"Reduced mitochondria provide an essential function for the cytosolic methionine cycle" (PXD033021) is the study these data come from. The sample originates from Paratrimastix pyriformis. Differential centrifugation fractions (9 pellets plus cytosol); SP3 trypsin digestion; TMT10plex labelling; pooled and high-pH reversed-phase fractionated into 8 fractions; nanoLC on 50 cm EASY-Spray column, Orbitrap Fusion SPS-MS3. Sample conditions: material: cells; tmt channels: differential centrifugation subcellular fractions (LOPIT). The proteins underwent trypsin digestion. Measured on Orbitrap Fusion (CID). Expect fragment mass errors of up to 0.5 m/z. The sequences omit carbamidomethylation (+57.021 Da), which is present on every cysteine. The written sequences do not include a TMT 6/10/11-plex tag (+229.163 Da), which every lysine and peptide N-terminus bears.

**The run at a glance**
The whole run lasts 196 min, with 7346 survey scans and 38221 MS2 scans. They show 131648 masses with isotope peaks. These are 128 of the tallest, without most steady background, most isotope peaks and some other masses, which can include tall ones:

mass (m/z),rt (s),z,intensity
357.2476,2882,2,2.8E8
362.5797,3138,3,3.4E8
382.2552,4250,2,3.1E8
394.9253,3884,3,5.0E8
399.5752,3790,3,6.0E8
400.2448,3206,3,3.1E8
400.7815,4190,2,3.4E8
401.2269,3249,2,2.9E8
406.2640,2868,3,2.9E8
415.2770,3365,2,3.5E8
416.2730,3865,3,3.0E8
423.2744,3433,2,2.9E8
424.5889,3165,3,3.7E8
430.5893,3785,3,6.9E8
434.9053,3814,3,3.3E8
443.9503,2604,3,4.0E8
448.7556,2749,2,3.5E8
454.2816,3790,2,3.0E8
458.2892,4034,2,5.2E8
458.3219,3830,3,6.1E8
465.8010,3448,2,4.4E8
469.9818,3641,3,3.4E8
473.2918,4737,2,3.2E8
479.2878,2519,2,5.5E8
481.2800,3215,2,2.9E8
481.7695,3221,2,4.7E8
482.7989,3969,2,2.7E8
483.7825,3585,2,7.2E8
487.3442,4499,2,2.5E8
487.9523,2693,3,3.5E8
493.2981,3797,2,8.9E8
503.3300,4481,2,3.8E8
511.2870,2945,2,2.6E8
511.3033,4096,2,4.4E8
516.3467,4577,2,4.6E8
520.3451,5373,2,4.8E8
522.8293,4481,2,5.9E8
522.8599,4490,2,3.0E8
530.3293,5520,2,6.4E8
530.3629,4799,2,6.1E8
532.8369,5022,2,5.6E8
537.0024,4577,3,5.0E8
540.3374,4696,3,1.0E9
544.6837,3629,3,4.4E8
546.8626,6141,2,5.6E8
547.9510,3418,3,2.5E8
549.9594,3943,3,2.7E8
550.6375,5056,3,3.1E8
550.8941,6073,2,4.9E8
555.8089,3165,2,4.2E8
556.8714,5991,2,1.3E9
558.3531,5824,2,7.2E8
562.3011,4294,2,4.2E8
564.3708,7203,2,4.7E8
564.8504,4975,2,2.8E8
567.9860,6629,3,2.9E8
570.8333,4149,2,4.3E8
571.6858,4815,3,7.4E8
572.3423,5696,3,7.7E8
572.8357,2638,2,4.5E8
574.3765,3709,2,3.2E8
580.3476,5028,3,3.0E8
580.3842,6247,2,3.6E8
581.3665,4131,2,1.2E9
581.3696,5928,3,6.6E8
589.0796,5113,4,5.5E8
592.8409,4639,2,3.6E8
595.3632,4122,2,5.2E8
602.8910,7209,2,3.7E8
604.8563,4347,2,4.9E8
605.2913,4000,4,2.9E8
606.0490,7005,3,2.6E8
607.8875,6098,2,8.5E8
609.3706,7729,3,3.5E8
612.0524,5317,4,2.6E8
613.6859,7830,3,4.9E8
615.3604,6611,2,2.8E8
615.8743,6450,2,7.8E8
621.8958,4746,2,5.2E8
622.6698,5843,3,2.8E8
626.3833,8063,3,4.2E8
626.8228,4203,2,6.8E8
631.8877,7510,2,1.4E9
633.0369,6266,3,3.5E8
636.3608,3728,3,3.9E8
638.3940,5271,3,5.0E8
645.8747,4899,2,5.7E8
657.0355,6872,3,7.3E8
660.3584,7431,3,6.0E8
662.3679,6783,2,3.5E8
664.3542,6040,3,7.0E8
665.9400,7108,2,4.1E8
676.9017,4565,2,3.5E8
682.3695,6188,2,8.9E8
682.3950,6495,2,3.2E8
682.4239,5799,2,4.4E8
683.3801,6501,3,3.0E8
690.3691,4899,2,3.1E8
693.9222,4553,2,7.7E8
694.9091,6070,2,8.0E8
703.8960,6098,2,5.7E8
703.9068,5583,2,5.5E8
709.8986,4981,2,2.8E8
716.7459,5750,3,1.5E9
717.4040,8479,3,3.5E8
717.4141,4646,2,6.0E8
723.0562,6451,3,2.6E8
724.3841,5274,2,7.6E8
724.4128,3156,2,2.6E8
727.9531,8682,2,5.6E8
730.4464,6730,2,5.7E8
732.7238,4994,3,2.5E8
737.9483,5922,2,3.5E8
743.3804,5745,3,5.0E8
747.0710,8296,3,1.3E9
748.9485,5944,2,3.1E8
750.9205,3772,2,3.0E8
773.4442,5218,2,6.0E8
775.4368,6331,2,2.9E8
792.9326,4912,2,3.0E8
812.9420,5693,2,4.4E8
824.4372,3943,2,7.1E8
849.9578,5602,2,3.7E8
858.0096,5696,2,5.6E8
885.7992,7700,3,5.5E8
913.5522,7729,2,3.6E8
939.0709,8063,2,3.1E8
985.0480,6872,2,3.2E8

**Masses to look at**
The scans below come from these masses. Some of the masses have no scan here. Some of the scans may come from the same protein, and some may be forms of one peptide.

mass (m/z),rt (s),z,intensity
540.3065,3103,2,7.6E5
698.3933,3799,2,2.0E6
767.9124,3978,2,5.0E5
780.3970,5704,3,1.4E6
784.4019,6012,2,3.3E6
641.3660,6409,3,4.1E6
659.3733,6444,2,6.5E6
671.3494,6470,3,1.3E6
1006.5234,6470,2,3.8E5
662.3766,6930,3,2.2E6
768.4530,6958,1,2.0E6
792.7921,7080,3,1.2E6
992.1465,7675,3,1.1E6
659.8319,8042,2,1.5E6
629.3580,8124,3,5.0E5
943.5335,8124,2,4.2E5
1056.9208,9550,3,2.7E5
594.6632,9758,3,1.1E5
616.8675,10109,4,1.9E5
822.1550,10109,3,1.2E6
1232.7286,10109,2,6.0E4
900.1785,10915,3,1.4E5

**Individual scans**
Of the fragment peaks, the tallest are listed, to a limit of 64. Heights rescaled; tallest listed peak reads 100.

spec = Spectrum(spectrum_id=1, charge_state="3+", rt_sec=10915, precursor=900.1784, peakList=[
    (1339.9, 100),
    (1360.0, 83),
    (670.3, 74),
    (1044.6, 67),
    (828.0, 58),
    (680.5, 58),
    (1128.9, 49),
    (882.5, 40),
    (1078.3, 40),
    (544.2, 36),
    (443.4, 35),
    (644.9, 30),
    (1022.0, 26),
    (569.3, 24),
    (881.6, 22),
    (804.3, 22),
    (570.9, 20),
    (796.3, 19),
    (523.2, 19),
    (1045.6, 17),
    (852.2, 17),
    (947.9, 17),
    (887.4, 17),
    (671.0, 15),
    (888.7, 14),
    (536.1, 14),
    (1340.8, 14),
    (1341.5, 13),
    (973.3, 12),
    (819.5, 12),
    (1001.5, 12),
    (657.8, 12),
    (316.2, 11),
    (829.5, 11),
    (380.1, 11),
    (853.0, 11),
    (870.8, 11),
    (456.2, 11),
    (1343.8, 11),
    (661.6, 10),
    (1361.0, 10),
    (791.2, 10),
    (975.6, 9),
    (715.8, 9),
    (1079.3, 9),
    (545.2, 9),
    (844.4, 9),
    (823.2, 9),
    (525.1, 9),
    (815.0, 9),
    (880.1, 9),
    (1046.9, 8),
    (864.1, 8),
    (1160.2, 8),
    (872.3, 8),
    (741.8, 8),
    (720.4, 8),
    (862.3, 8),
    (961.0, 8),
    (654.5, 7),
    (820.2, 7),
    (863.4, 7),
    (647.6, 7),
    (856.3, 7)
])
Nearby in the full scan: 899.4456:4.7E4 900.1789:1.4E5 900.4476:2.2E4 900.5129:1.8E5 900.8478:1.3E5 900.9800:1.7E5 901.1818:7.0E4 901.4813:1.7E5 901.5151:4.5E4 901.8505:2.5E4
Assignment: ILLPSQYPFAPPDLIFLTPNGR 0.90
Annotation:
443.4  y4
456.2  b2
544.2  y5
545.2  y5 isotope
569.3  b3
661.6  y12-H2O^2+
670.3  y12^2+
680.5  b10^2+
804.3  y7
828.0  y15^2+
881.6  b6
882.5  b14-H2O^2+
1022.0  b16^2+
1044.6  b7
1045.6  b7 isotope
1078.3  b17^2+
1128.9  b18^2+
1339.9  y12
1340.8  y12 isotope
1360.0  b10
1361.0  b10 isotope

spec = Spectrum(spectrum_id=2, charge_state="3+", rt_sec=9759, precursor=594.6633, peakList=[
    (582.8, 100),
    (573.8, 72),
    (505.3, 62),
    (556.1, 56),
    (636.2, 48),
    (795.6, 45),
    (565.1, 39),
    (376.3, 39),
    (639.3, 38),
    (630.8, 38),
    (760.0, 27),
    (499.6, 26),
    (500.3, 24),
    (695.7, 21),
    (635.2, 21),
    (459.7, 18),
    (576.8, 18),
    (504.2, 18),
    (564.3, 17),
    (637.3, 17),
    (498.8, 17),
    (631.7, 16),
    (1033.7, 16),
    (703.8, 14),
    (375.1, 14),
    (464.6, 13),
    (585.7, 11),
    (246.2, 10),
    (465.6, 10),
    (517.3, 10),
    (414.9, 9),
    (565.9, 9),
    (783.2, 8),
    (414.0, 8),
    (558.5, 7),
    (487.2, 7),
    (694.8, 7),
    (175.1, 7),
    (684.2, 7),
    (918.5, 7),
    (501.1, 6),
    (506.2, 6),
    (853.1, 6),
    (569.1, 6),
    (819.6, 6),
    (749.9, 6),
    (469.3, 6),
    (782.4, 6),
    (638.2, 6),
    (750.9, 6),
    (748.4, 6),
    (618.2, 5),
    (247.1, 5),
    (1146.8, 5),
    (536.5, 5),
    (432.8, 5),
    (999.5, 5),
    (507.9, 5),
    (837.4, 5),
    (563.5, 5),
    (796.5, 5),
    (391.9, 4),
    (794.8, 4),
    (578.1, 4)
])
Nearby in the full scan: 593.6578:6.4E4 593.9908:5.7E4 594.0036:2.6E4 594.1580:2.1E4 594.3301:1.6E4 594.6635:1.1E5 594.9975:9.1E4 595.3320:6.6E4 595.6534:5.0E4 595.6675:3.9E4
Assignment: DFVDLVDLMEK 0.99
Annotation:
375.1  y4^2+
376.3  y1
432.8  y5^2+
459.7  b6^2+
487.2  y2-H2O
505.3  y2
506.2  y2 isotope
517.3  b7^2+
563.5  a3
565.1  b8-H2O^2+
573.8  b8^2+
636.2  y3
637.3  y3 isotope
639.3  b9^2+
694.8  b10-H2O^2+
703.8  b10^2+
819.6  b5
918.5  b6
1033.7  b7
1146.8  b8

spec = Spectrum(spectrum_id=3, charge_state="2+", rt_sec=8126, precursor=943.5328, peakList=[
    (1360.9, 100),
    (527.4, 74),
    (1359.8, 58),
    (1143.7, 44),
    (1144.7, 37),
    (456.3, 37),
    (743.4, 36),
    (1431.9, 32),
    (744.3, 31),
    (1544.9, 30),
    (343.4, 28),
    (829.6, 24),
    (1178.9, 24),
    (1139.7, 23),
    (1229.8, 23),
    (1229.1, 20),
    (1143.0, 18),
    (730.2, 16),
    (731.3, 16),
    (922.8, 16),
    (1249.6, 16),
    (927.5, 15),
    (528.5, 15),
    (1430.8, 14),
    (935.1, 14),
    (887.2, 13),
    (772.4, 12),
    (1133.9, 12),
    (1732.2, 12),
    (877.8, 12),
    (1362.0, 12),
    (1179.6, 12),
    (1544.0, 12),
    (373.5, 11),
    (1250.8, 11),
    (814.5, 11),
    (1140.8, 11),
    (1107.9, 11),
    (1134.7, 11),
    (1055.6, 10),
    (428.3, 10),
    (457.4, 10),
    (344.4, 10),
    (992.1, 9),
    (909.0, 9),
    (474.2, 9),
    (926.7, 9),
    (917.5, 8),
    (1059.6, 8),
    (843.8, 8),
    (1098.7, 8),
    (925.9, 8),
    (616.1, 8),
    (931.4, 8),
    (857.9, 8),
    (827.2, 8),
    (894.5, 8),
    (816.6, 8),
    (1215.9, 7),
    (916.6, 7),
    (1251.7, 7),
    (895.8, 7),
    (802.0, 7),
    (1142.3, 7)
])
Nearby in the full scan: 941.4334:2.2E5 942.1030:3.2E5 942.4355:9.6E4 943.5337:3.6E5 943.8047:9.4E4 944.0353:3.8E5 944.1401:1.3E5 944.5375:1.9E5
Assignment: LLAPEFQDAGVEVLR 0.90
Annotation:
343.4  b1
428.3  a2
456.3  b2
457.4  b2 isotope
527.4  b3
528.5  b3 isotope
743.4  y7
772.4  y14^2+
1133.9  y10
1134.7  y10 isotope
1143.7  b8
1144.7  b8 isotope
1359.8  y12
1430.8  y13
1544.0  y14

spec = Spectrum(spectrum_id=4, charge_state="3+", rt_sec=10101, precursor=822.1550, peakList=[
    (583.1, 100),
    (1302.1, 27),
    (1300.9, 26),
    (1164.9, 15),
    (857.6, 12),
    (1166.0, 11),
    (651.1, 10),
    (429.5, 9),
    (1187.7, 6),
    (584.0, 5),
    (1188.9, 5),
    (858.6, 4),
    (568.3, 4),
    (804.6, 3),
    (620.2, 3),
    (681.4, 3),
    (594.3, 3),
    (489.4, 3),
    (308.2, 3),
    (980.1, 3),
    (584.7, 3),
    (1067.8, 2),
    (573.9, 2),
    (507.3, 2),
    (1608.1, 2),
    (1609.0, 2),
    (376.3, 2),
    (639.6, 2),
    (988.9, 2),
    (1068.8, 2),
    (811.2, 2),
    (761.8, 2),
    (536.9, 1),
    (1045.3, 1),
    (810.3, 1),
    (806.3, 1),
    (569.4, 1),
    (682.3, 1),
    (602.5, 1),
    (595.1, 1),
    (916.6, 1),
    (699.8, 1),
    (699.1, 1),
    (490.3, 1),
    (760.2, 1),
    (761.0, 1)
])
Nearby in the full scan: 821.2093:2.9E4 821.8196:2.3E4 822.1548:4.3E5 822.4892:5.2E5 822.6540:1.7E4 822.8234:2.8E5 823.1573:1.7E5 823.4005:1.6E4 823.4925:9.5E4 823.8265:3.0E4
Assignment: GPAILFDEDLPPLPGTLIK 0.99
Annotation:
376.3  y1
429.5  y6^2+
489.4  y2
490.3  y2 isotope
568.3  b4
569.4  b4 isotope
573.9  y9-H2O^2+
583.1  y9^2+
594.3  b9^2+
639.6  y10^2+
651.1  b10^2+
681.4  b5
682.3  b5 isotope
804.6  b13^2+
857.6  y6
858.6  y6 isotope
988.9  b17^2+
1067.8  y8
1068.8  y8 isotope
1164.9  y9
1166.0  y9 isotope
1187.7  b9
1188.9  b9 isotope
1300.9  b10
1608.1  b13
1609.0  b13 isotope

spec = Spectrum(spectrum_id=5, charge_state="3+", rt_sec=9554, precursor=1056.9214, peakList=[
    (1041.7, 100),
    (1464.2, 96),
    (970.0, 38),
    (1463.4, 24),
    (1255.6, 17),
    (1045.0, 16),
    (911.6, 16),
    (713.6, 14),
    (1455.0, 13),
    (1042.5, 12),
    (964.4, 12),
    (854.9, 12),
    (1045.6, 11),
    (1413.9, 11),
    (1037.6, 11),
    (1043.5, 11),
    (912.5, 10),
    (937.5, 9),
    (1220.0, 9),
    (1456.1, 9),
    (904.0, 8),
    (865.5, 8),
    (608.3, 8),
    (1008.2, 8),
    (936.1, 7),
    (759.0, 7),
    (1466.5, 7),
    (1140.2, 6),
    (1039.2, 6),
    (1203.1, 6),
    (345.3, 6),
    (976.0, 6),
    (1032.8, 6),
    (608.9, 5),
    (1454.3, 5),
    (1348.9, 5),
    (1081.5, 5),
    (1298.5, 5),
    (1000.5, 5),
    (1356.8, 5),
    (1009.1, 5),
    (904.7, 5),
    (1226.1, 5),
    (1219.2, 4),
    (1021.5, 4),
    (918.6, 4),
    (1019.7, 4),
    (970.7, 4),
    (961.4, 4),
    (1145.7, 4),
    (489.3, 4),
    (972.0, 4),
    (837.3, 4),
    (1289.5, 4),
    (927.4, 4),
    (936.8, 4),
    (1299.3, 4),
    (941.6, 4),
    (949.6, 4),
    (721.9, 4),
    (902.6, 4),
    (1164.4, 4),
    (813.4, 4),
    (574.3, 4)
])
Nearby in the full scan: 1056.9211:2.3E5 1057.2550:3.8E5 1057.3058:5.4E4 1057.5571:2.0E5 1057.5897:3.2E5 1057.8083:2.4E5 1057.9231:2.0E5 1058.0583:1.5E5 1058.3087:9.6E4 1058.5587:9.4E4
Assignment: DLGTEIKPIPADIPLELYASQTTPQ 0.90
Annotation:
574.3  y5
713.6  b9^2+
854.9  b12^2+
911.6  b13^2+
1219.2  b18^2+
1298.5  b20^2+
1463.4  b23^2+

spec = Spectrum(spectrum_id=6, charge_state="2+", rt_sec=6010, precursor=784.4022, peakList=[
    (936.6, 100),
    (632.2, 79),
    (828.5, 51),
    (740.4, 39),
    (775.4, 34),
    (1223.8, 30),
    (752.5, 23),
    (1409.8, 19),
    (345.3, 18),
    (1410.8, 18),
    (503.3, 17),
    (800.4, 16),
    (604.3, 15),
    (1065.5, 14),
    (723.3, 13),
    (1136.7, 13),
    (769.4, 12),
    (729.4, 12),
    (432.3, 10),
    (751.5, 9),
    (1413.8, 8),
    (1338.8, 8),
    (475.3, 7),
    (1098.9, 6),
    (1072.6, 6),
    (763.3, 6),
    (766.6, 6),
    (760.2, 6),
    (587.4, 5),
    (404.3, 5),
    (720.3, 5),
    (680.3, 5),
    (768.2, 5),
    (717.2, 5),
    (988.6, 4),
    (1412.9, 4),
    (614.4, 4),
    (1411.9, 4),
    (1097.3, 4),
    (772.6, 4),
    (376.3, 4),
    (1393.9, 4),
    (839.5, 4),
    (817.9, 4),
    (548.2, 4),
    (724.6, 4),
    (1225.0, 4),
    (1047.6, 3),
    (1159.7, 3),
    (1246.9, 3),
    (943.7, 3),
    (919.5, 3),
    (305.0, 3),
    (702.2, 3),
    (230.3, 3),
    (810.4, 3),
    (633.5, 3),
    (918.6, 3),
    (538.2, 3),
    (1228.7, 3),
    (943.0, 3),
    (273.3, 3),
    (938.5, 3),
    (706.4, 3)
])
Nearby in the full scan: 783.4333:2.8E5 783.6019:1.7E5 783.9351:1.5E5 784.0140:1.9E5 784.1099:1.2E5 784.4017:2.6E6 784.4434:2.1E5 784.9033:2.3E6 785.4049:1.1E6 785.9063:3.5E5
Assignment: DSAEPVPFSSFR 0.99
Annotation:
345.3  b1
404.3  a2
432.3  b2
475.3  a3
503.3  b3
614.4  b4-H2O
632.2  b4
723.3  y6-NH3
729.4  b5
740.4  y6
775.4  p-H2O^2+
800.4  a6
810.4  b6-H2O
828.5  b6
839.5  y7
918.6  y8-H2O
919.5  y8-NH3
936.6  y8
1047.6  y9-H2O
1065.5  y9
1072.6  b8
1136.7  y10
1159.7  b9
1223.8  y11
1225.0  y11 isotope
1228.7  b10-H2O
1393.9  b11

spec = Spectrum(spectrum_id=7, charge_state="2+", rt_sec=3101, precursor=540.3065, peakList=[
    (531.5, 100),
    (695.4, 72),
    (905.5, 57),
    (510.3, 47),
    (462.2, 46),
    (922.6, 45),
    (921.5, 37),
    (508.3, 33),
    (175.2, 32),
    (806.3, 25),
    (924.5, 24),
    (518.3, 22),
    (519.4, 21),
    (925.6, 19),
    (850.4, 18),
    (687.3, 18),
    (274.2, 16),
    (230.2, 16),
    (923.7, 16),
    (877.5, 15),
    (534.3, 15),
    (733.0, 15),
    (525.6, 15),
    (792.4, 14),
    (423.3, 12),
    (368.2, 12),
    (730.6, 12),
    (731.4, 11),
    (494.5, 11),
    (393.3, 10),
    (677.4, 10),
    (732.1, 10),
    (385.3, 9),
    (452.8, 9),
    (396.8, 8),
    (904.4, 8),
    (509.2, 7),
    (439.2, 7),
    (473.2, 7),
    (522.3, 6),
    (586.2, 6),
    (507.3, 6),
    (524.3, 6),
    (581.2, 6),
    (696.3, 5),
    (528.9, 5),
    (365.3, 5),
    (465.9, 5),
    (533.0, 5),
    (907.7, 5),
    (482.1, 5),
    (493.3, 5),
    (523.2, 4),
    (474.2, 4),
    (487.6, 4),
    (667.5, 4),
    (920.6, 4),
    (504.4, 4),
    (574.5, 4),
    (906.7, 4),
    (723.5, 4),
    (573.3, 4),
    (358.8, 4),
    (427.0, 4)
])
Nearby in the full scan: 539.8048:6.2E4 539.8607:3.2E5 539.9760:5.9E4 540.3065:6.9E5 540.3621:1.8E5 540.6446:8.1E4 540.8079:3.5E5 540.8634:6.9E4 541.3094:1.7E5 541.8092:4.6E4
Assignment: YTSNPIR 0.80
Annotation:
175.2  y1
365.3  a1
368.2  y3-NH3
385.3  y3
393.3  b1
531.5  p-H2O^2+
581.2  b3
667.5  a4
677.4  b4-H2O
687.3  y6
695.4  b4
696.3  b4 isotope
792.4  b5
905.5  b6
906.7  b6 isotope

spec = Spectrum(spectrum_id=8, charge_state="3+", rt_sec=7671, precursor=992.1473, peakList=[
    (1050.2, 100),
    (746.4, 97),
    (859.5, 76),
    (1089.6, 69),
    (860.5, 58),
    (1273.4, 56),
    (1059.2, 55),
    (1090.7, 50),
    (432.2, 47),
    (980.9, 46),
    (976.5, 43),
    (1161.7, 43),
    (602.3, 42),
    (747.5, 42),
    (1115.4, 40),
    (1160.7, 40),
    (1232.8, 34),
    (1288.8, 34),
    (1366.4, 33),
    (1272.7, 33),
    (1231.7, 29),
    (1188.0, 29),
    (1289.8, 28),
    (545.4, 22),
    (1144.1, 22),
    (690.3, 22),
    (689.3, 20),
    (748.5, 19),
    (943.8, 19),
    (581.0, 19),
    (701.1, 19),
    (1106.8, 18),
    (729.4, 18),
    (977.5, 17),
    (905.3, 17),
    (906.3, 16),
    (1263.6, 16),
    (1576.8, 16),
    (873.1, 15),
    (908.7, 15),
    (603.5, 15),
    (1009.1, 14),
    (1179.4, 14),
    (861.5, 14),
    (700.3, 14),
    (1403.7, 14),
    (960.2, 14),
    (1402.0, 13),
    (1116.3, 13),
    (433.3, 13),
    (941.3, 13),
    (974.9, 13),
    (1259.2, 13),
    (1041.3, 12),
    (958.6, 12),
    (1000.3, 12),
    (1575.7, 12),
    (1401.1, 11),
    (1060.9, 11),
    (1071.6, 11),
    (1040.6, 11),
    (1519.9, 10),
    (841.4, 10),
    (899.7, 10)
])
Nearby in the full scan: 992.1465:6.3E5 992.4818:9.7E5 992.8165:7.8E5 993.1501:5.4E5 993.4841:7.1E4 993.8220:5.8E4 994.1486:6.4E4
Assignment: TDTNDEALAQDDGPAGDTVLGSGIWAR 0.99
Annotation:
432.2  y3
433.3  y3 isotope
545.4  y4
602.3  y5
603.5  y5 isotope
689.3  y6
700.3  y14^2+
746.4  y7
747.5  y7 isotope
859.5  y8
905.3  b6
943.8  y19^2+
958.6  y9 or b17^2+
976.5  b7
977.5  b7 isotope
1000.3  y20^2+ or b18-H2O^2+
1009.1  b18^2+
1071.6  b8-H2O
1089.6  b8
1090.7  b8 isotope
1115.4  b20^2+
1160.7  b9
1231.7  y12
1288.8  b10
1289.8  b10 isotope
1401.1  b26^2+
1403.7  b11
1575.7  b13

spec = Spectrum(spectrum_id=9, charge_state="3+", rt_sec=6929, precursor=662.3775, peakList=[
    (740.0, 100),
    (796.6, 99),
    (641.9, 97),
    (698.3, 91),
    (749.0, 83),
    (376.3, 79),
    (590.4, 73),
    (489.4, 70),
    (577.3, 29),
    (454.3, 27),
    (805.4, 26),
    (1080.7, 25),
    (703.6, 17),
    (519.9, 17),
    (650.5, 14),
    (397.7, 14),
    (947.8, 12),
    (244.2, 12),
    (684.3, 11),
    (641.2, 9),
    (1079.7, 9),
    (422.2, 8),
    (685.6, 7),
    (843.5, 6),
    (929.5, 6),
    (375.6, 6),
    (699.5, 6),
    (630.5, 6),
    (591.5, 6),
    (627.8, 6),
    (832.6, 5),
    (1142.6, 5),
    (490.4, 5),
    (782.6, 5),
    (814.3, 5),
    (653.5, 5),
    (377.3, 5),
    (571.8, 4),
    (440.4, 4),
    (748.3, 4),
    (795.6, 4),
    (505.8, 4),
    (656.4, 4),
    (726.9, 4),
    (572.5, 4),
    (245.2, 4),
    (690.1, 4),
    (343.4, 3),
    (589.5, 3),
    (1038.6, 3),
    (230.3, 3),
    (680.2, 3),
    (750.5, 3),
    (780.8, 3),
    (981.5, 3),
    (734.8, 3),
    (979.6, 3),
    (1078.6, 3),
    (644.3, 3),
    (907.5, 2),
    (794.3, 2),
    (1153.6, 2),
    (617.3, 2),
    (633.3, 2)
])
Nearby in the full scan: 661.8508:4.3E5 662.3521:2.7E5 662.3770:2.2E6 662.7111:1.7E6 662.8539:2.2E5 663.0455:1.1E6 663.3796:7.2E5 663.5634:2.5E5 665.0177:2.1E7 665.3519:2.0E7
Assignment: AHEINLMDELTLK 0.99
Annotation:
376.3  y1
377.3  y1 isotope
397.7  b5^2+
454.3  b6^2+
489.4  y2
490.4  y2 isotope
519.9  b7^2+
577.3  b8^2+
590.4  y3
591.5  y3 isotope
641.9  b9^2+
653.5  y9^2+
698.3  b10^2+
703.6  y4
740.0  b11-H2O^2+
749.0  b11^2+
796.6  b12-H2O^2+
805.4  b12^2+
832.6  y5
907.5  b6
929.5  y6-H2O
1038.6  b7
1078.6  y7
1153.6  b8

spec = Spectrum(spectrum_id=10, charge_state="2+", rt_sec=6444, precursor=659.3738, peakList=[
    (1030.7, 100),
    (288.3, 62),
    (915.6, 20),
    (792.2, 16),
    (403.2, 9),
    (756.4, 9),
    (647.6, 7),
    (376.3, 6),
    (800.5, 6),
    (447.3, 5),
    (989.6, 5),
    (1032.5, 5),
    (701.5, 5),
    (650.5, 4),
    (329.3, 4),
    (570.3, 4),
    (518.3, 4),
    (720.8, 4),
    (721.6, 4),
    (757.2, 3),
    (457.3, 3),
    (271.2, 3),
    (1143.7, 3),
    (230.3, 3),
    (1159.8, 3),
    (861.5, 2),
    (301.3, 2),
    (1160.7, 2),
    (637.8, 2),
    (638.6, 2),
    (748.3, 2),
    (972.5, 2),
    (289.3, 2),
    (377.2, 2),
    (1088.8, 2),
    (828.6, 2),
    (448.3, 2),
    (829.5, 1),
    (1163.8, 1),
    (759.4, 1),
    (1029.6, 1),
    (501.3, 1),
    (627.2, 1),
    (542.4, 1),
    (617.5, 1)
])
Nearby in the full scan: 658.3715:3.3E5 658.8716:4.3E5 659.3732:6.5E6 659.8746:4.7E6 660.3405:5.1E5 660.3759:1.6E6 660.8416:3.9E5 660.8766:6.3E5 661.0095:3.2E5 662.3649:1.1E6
Assignment: VQLMVDDLR 0.99
Annotation:
271.2  y2-NH3
288.3  y2
329.3  b1
403.2  y3
457.3  b2
518.3  y4
570.3  b3
650.5  p-H2O^2+
701.5  b4
800.5  b5
861.5  y7
915.6  b6
989.6  y8
1030.7  b7
1143.7  b8

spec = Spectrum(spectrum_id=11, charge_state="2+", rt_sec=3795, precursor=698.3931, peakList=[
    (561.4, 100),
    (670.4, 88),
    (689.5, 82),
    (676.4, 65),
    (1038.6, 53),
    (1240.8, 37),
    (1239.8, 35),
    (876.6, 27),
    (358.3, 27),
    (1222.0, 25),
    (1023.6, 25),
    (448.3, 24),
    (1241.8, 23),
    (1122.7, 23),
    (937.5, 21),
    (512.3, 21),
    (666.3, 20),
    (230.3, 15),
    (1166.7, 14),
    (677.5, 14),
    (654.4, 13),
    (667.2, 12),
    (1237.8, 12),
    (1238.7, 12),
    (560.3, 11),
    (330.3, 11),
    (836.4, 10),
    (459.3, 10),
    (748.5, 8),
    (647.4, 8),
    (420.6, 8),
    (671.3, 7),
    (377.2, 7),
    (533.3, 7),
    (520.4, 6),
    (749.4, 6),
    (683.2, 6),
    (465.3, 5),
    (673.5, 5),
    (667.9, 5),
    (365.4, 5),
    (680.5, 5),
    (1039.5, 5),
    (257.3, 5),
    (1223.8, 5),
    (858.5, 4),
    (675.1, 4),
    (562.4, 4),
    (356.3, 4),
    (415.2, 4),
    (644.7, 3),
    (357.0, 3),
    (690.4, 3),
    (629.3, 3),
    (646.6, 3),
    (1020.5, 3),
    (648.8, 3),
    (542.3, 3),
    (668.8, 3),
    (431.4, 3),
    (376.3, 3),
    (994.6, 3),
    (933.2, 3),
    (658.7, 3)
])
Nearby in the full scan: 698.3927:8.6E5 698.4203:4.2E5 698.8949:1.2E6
Assignment: QTTSTQFVVR 0.99
Annotation:
257.3  y2-NH3
330.3  a1
356.3  y3-NH3
358.3  b1
431.4  a2
459.3  b2
520.4  y4
542.3  b3-H2O
560.3  b3
629.3  b4-H2O
647.4  b4
689.5  p-H2O^2+
748.5  b5
836.4  y7
858.5  b6-H2O
876.6  b6
937.5  y8
1020.5  y9-H2O
1023.6  b7
1038.6  y9
1039.5  y9 isotope
1122.7  b8
1222.0  b9

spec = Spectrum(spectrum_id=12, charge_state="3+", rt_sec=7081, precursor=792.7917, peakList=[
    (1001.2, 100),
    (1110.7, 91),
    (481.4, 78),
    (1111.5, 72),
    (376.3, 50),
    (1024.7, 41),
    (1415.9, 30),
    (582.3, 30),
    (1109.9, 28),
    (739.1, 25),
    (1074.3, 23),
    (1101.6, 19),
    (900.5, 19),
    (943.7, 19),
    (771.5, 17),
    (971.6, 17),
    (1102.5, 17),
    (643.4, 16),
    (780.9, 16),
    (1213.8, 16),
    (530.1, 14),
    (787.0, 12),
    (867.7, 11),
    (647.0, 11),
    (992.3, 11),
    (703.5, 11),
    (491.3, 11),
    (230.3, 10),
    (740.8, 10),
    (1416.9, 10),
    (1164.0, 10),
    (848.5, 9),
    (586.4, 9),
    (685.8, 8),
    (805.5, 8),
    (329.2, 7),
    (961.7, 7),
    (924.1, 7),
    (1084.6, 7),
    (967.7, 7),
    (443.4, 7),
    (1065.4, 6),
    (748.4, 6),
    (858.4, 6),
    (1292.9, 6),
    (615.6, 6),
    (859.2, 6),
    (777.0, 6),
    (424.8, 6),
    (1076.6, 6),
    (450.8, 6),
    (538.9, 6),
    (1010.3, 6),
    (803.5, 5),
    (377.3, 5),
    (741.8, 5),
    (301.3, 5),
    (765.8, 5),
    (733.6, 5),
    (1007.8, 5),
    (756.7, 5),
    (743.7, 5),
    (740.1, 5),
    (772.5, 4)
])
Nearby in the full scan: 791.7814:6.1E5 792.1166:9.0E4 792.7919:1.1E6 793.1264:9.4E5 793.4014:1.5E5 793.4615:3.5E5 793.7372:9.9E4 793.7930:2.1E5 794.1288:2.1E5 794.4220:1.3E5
Assignment: VNSLQEALESDLKDK 0.99
Annotation:
301.3  a1
329.2  b1
376.3  y1
377.3  y1 isotope
424.8  y3^2+
443.4  b2
481.4  y4^2+
491.3  y2
538.9  y5^2+
582.3  y6^2+
643.4  b4
647.0  y7^2+
703.5  y8^2+
739.1  y9^2+
771.5  b5
772.5  b5 isotope
787.0  p-H2O^3+
803.5  y10^2+
848.5  y3
867.7  y11^2+
900.5  b6
924.1  y12^2+
943.7  b13^2+ or y4-H2O
961.7  y4
967.7  y13^2+
971.6  b7
992.3  b14-H2O^2+
1001.2  b14^2+
1024.7  y14^2+
1076.6  y5
1084.6  b8
1213.8  b9
1292.9  y7
1415.9  b11
1416.9  b11 isotope

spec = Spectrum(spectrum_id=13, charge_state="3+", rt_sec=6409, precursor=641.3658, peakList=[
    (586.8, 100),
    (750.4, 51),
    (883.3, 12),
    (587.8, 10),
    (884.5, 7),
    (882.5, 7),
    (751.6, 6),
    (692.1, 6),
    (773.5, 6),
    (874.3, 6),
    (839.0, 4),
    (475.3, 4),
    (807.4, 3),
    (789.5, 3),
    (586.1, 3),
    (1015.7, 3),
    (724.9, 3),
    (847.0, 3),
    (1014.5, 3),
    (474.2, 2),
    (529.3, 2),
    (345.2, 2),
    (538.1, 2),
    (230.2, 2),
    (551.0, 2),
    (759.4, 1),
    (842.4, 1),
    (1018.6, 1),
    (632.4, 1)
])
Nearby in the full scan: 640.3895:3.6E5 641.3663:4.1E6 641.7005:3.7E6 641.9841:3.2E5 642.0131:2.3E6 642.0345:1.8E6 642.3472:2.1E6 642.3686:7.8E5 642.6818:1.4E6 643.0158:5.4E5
Assignment: DELIKDPLYMAR 0.99
Annotation:
345.2  b1
474.2  b2
529.3  b5^2+
586.8  b6^2+
692.1  b8^2+
724.9  y10^2+
750.4  y6
773.5  b9^2+
789.5  y11^2+
839.0  b10^2+
874.3  b11^2+

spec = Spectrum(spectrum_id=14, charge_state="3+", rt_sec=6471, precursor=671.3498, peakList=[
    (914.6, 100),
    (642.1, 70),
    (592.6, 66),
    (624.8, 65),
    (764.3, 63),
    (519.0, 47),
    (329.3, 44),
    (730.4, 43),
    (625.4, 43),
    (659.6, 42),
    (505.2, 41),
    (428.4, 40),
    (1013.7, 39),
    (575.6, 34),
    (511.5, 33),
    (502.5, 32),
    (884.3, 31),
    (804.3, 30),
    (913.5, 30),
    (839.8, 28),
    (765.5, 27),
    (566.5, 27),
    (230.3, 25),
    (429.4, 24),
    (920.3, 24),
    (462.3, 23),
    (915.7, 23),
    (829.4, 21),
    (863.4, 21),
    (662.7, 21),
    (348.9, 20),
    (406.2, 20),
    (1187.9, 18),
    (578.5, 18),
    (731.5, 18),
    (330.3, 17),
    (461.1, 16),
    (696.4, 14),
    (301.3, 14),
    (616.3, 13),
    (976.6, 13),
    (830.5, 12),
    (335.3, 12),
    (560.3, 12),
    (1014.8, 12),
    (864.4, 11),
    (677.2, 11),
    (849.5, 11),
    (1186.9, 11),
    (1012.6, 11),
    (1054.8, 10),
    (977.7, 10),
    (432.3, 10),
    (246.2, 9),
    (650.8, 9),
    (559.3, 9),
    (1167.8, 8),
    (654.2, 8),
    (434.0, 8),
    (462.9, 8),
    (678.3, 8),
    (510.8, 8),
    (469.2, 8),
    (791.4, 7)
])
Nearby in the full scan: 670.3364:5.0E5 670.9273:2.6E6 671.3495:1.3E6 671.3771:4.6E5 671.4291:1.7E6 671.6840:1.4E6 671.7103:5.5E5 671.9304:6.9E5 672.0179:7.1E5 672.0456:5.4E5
Assignment: LTYLEATQVSGDVACR 0.90
Annotation:
335.3  y2
406.2  y3
432.3  y8^2+
505.2  y4
566.5  b8-H2O^2+
575.6  b8^2+
624.8  b9^2+
659.6  b10-H2O^2+
677.2  y6
764.3  y7
765.5  y7 isotope
804.3  b13^2+
839.8  b14^2+
849.5  b5
863.4  y8
864.4  y8 isotope
920.3  b6

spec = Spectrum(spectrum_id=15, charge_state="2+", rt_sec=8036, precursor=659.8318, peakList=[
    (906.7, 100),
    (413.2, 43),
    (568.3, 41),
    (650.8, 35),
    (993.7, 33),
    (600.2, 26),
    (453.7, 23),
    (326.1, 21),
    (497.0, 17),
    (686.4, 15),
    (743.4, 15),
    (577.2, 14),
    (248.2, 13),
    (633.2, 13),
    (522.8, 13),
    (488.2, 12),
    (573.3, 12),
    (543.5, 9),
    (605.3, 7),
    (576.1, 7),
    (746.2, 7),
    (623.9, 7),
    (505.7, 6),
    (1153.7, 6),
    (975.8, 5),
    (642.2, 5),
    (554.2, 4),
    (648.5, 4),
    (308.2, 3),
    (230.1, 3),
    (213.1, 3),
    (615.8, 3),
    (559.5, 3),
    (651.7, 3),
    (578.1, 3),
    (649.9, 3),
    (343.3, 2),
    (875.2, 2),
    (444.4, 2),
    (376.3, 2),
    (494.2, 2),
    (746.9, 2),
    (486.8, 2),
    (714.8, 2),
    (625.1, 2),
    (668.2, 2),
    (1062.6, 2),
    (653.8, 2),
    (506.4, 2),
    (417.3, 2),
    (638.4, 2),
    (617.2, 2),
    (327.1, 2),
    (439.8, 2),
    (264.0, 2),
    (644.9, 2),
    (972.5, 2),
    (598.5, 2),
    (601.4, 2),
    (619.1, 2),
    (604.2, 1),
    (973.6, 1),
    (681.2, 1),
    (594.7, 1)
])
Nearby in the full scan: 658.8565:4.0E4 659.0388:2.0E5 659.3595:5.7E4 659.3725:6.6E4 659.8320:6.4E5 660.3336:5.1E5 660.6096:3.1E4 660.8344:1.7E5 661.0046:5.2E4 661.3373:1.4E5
Assignment: ITELGYSCF 0.99
Annotation:
326.1  y2
343.3  b1
413.2  y3
444.4  b2
573.3  b3
576.1  y4
633.2  y5
650.8  p-H2O^2+
686.4  b4
743.4  b5
746.2  y6
875.2  y7
906.7  b6
993.7  b7
1153.7  b8

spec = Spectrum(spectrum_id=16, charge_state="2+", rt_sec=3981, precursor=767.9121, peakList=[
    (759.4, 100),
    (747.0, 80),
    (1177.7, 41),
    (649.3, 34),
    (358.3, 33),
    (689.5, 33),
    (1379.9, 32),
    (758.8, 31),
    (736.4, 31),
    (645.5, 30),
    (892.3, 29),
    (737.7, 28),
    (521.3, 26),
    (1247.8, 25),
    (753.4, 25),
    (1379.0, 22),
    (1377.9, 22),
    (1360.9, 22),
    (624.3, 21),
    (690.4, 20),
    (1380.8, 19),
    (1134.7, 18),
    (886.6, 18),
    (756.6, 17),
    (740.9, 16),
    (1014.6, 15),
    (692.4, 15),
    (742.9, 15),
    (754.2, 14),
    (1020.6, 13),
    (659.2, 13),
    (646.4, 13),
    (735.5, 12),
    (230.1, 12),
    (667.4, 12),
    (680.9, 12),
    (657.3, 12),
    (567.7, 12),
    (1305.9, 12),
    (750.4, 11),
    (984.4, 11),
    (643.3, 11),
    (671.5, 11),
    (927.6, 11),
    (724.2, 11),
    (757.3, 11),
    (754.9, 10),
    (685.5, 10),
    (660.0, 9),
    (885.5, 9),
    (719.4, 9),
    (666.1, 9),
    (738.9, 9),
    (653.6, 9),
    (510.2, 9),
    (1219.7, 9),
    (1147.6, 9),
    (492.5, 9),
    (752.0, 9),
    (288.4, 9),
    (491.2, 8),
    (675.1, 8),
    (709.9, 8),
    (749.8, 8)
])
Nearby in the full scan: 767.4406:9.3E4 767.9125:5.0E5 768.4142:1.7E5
Assignment: QYQDQQNLLR 0.99
Annotation:
288.4  y2
358.3  b1
521.3  b2
643.3  y5
649.3  b3
736.4  a4
758.8  p-H2O^2+
886.6  y7
892.3  b5
1014.6  y8
1020.6  b6
1134.7  b7
1177.7  y9
1247.8  b8
1360.9  b9

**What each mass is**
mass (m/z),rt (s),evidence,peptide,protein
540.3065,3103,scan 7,YTSNPIR (uncertain),"DNA double-strand break repair Rad50 ATPase (A0ABQ8UKV2), if the peptide is right"
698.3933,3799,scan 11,QTTSTQFVVR,CNH domain-containing protein (A0ABQ8UPQ9)
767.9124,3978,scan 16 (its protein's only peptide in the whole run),QYQDQQNLLR,Actin binding protein (A0ABQ8UXS3) (rests on one peptide)
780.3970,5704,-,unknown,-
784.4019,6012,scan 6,DSAEPVPFSSFR,CBM20 domain-containing protein (A0ABQ8URA9)
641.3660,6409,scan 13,DELIKDPLYMAR,CBM20 domain-containing protein (A0ABQ8URA9)
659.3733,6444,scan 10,VQLMVDDLR,CBM20 domain-containing protein (A0ABQ8URA9)
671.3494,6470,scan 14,LTYLEATQVSGDVACR,F-box domain-containing protein (A0ABQ8UTB3)
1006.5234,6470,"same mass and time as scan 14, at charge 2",LTYLEATQVSGDVACR,F-box domain-containing protein (A0ABQ8UTB3)
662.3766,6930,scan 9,AHEINLMDELTLK,DEAD-box ATP-dependent RNA helicase 6 (A0ABQ8UKN7)
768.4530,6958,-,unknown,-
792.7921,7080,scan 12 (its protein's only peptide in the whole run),VNSLQEALESDLKDK,Dynein assembly factor 3 (A0ABQ8UBP4) (rests on one peptide)
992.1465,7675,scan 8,TDTNDEALAQDDGPAGDTVLGSGIWAR,F-box domain-containing protein (A0ABQ8UTB3)
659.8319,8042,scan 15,ITELGYSCF,DEAD-box ATP-dependent RNA helicase 6 (A0ABQ8UKN7)
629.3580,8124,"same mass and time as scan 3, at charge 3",LLAPEFQDAGVEVLR,DEAD-box ATP-dependent RNA helicase 6 (A0ABQ8UKN7)
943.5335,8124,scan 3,LLAPEFQDAGVEVLR,DEAD-box ATP-dependent RNA helicase 6 (A0ABQ8UKN7)
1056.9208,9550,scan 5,DLGTEIKPIPADIPLELYASQTTPQ,DEAD-box ATP-dependent RNA helicase 6 (A0ABQ8UKN7)
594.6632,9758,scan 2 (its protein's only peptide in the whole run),DFVDLVDLMEK,Telomere-associated protein RIF1 (A0ABQ8UJ42) (rests on one peptide)
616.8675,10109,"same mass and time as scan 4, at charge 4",GPAILFDEDLPPLPGTLIK,CNH domain-containing protein (A0ABQ8UPQ9)
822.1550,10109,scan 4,GPAILFDEDLPPLPGTLIK,CNH domain-containing protein (A0ABQ8UPQ9)
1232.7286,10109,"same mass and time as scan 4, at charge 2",GPAILFDEDLPPLPGTLIK,CNH domain-containing protein (A0ABQ8UPQ9)
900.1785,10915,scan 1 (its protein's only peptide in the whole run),ILLPSQYPFAPPDLIFLTPNGR,Ubiquitin-conjugating enzyme E2 J1 (A0ABQ8UHY7) (rests on one peptide)

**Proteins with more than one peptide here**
- Scans 3, 5, 9 and 15: 4 peptides of DEAD-box ATP-dependent RNA helicase 6 (PAPYR_4172, A0ABQ8UKN7). These scans cover residues 249-263, 293-305, 352-360 and 450-474 of its 474 residues.
- Scans 4 and 11: 2 peptides of CNH domain-containing protein (PAPYR_4452, A0ABQ8UPQ9). These scans cover residues 147-165 and 324-333 of its 624 residues.
- Scans 6, 10 and 13: 3 peptides of CBM20 domain-containing protein (PAPYR_3249, A0ABQ8URA9). These scans cover residues 181-192, 254-265 and 322-330 of its 355 residues.
- Scans 8 and 14: 2 peptides of F-box domain-containing protein (PAPYR_993, A0ABQ8UTB3). These scans cover residues 723-749 and 1062-1077 of its 1094 residues.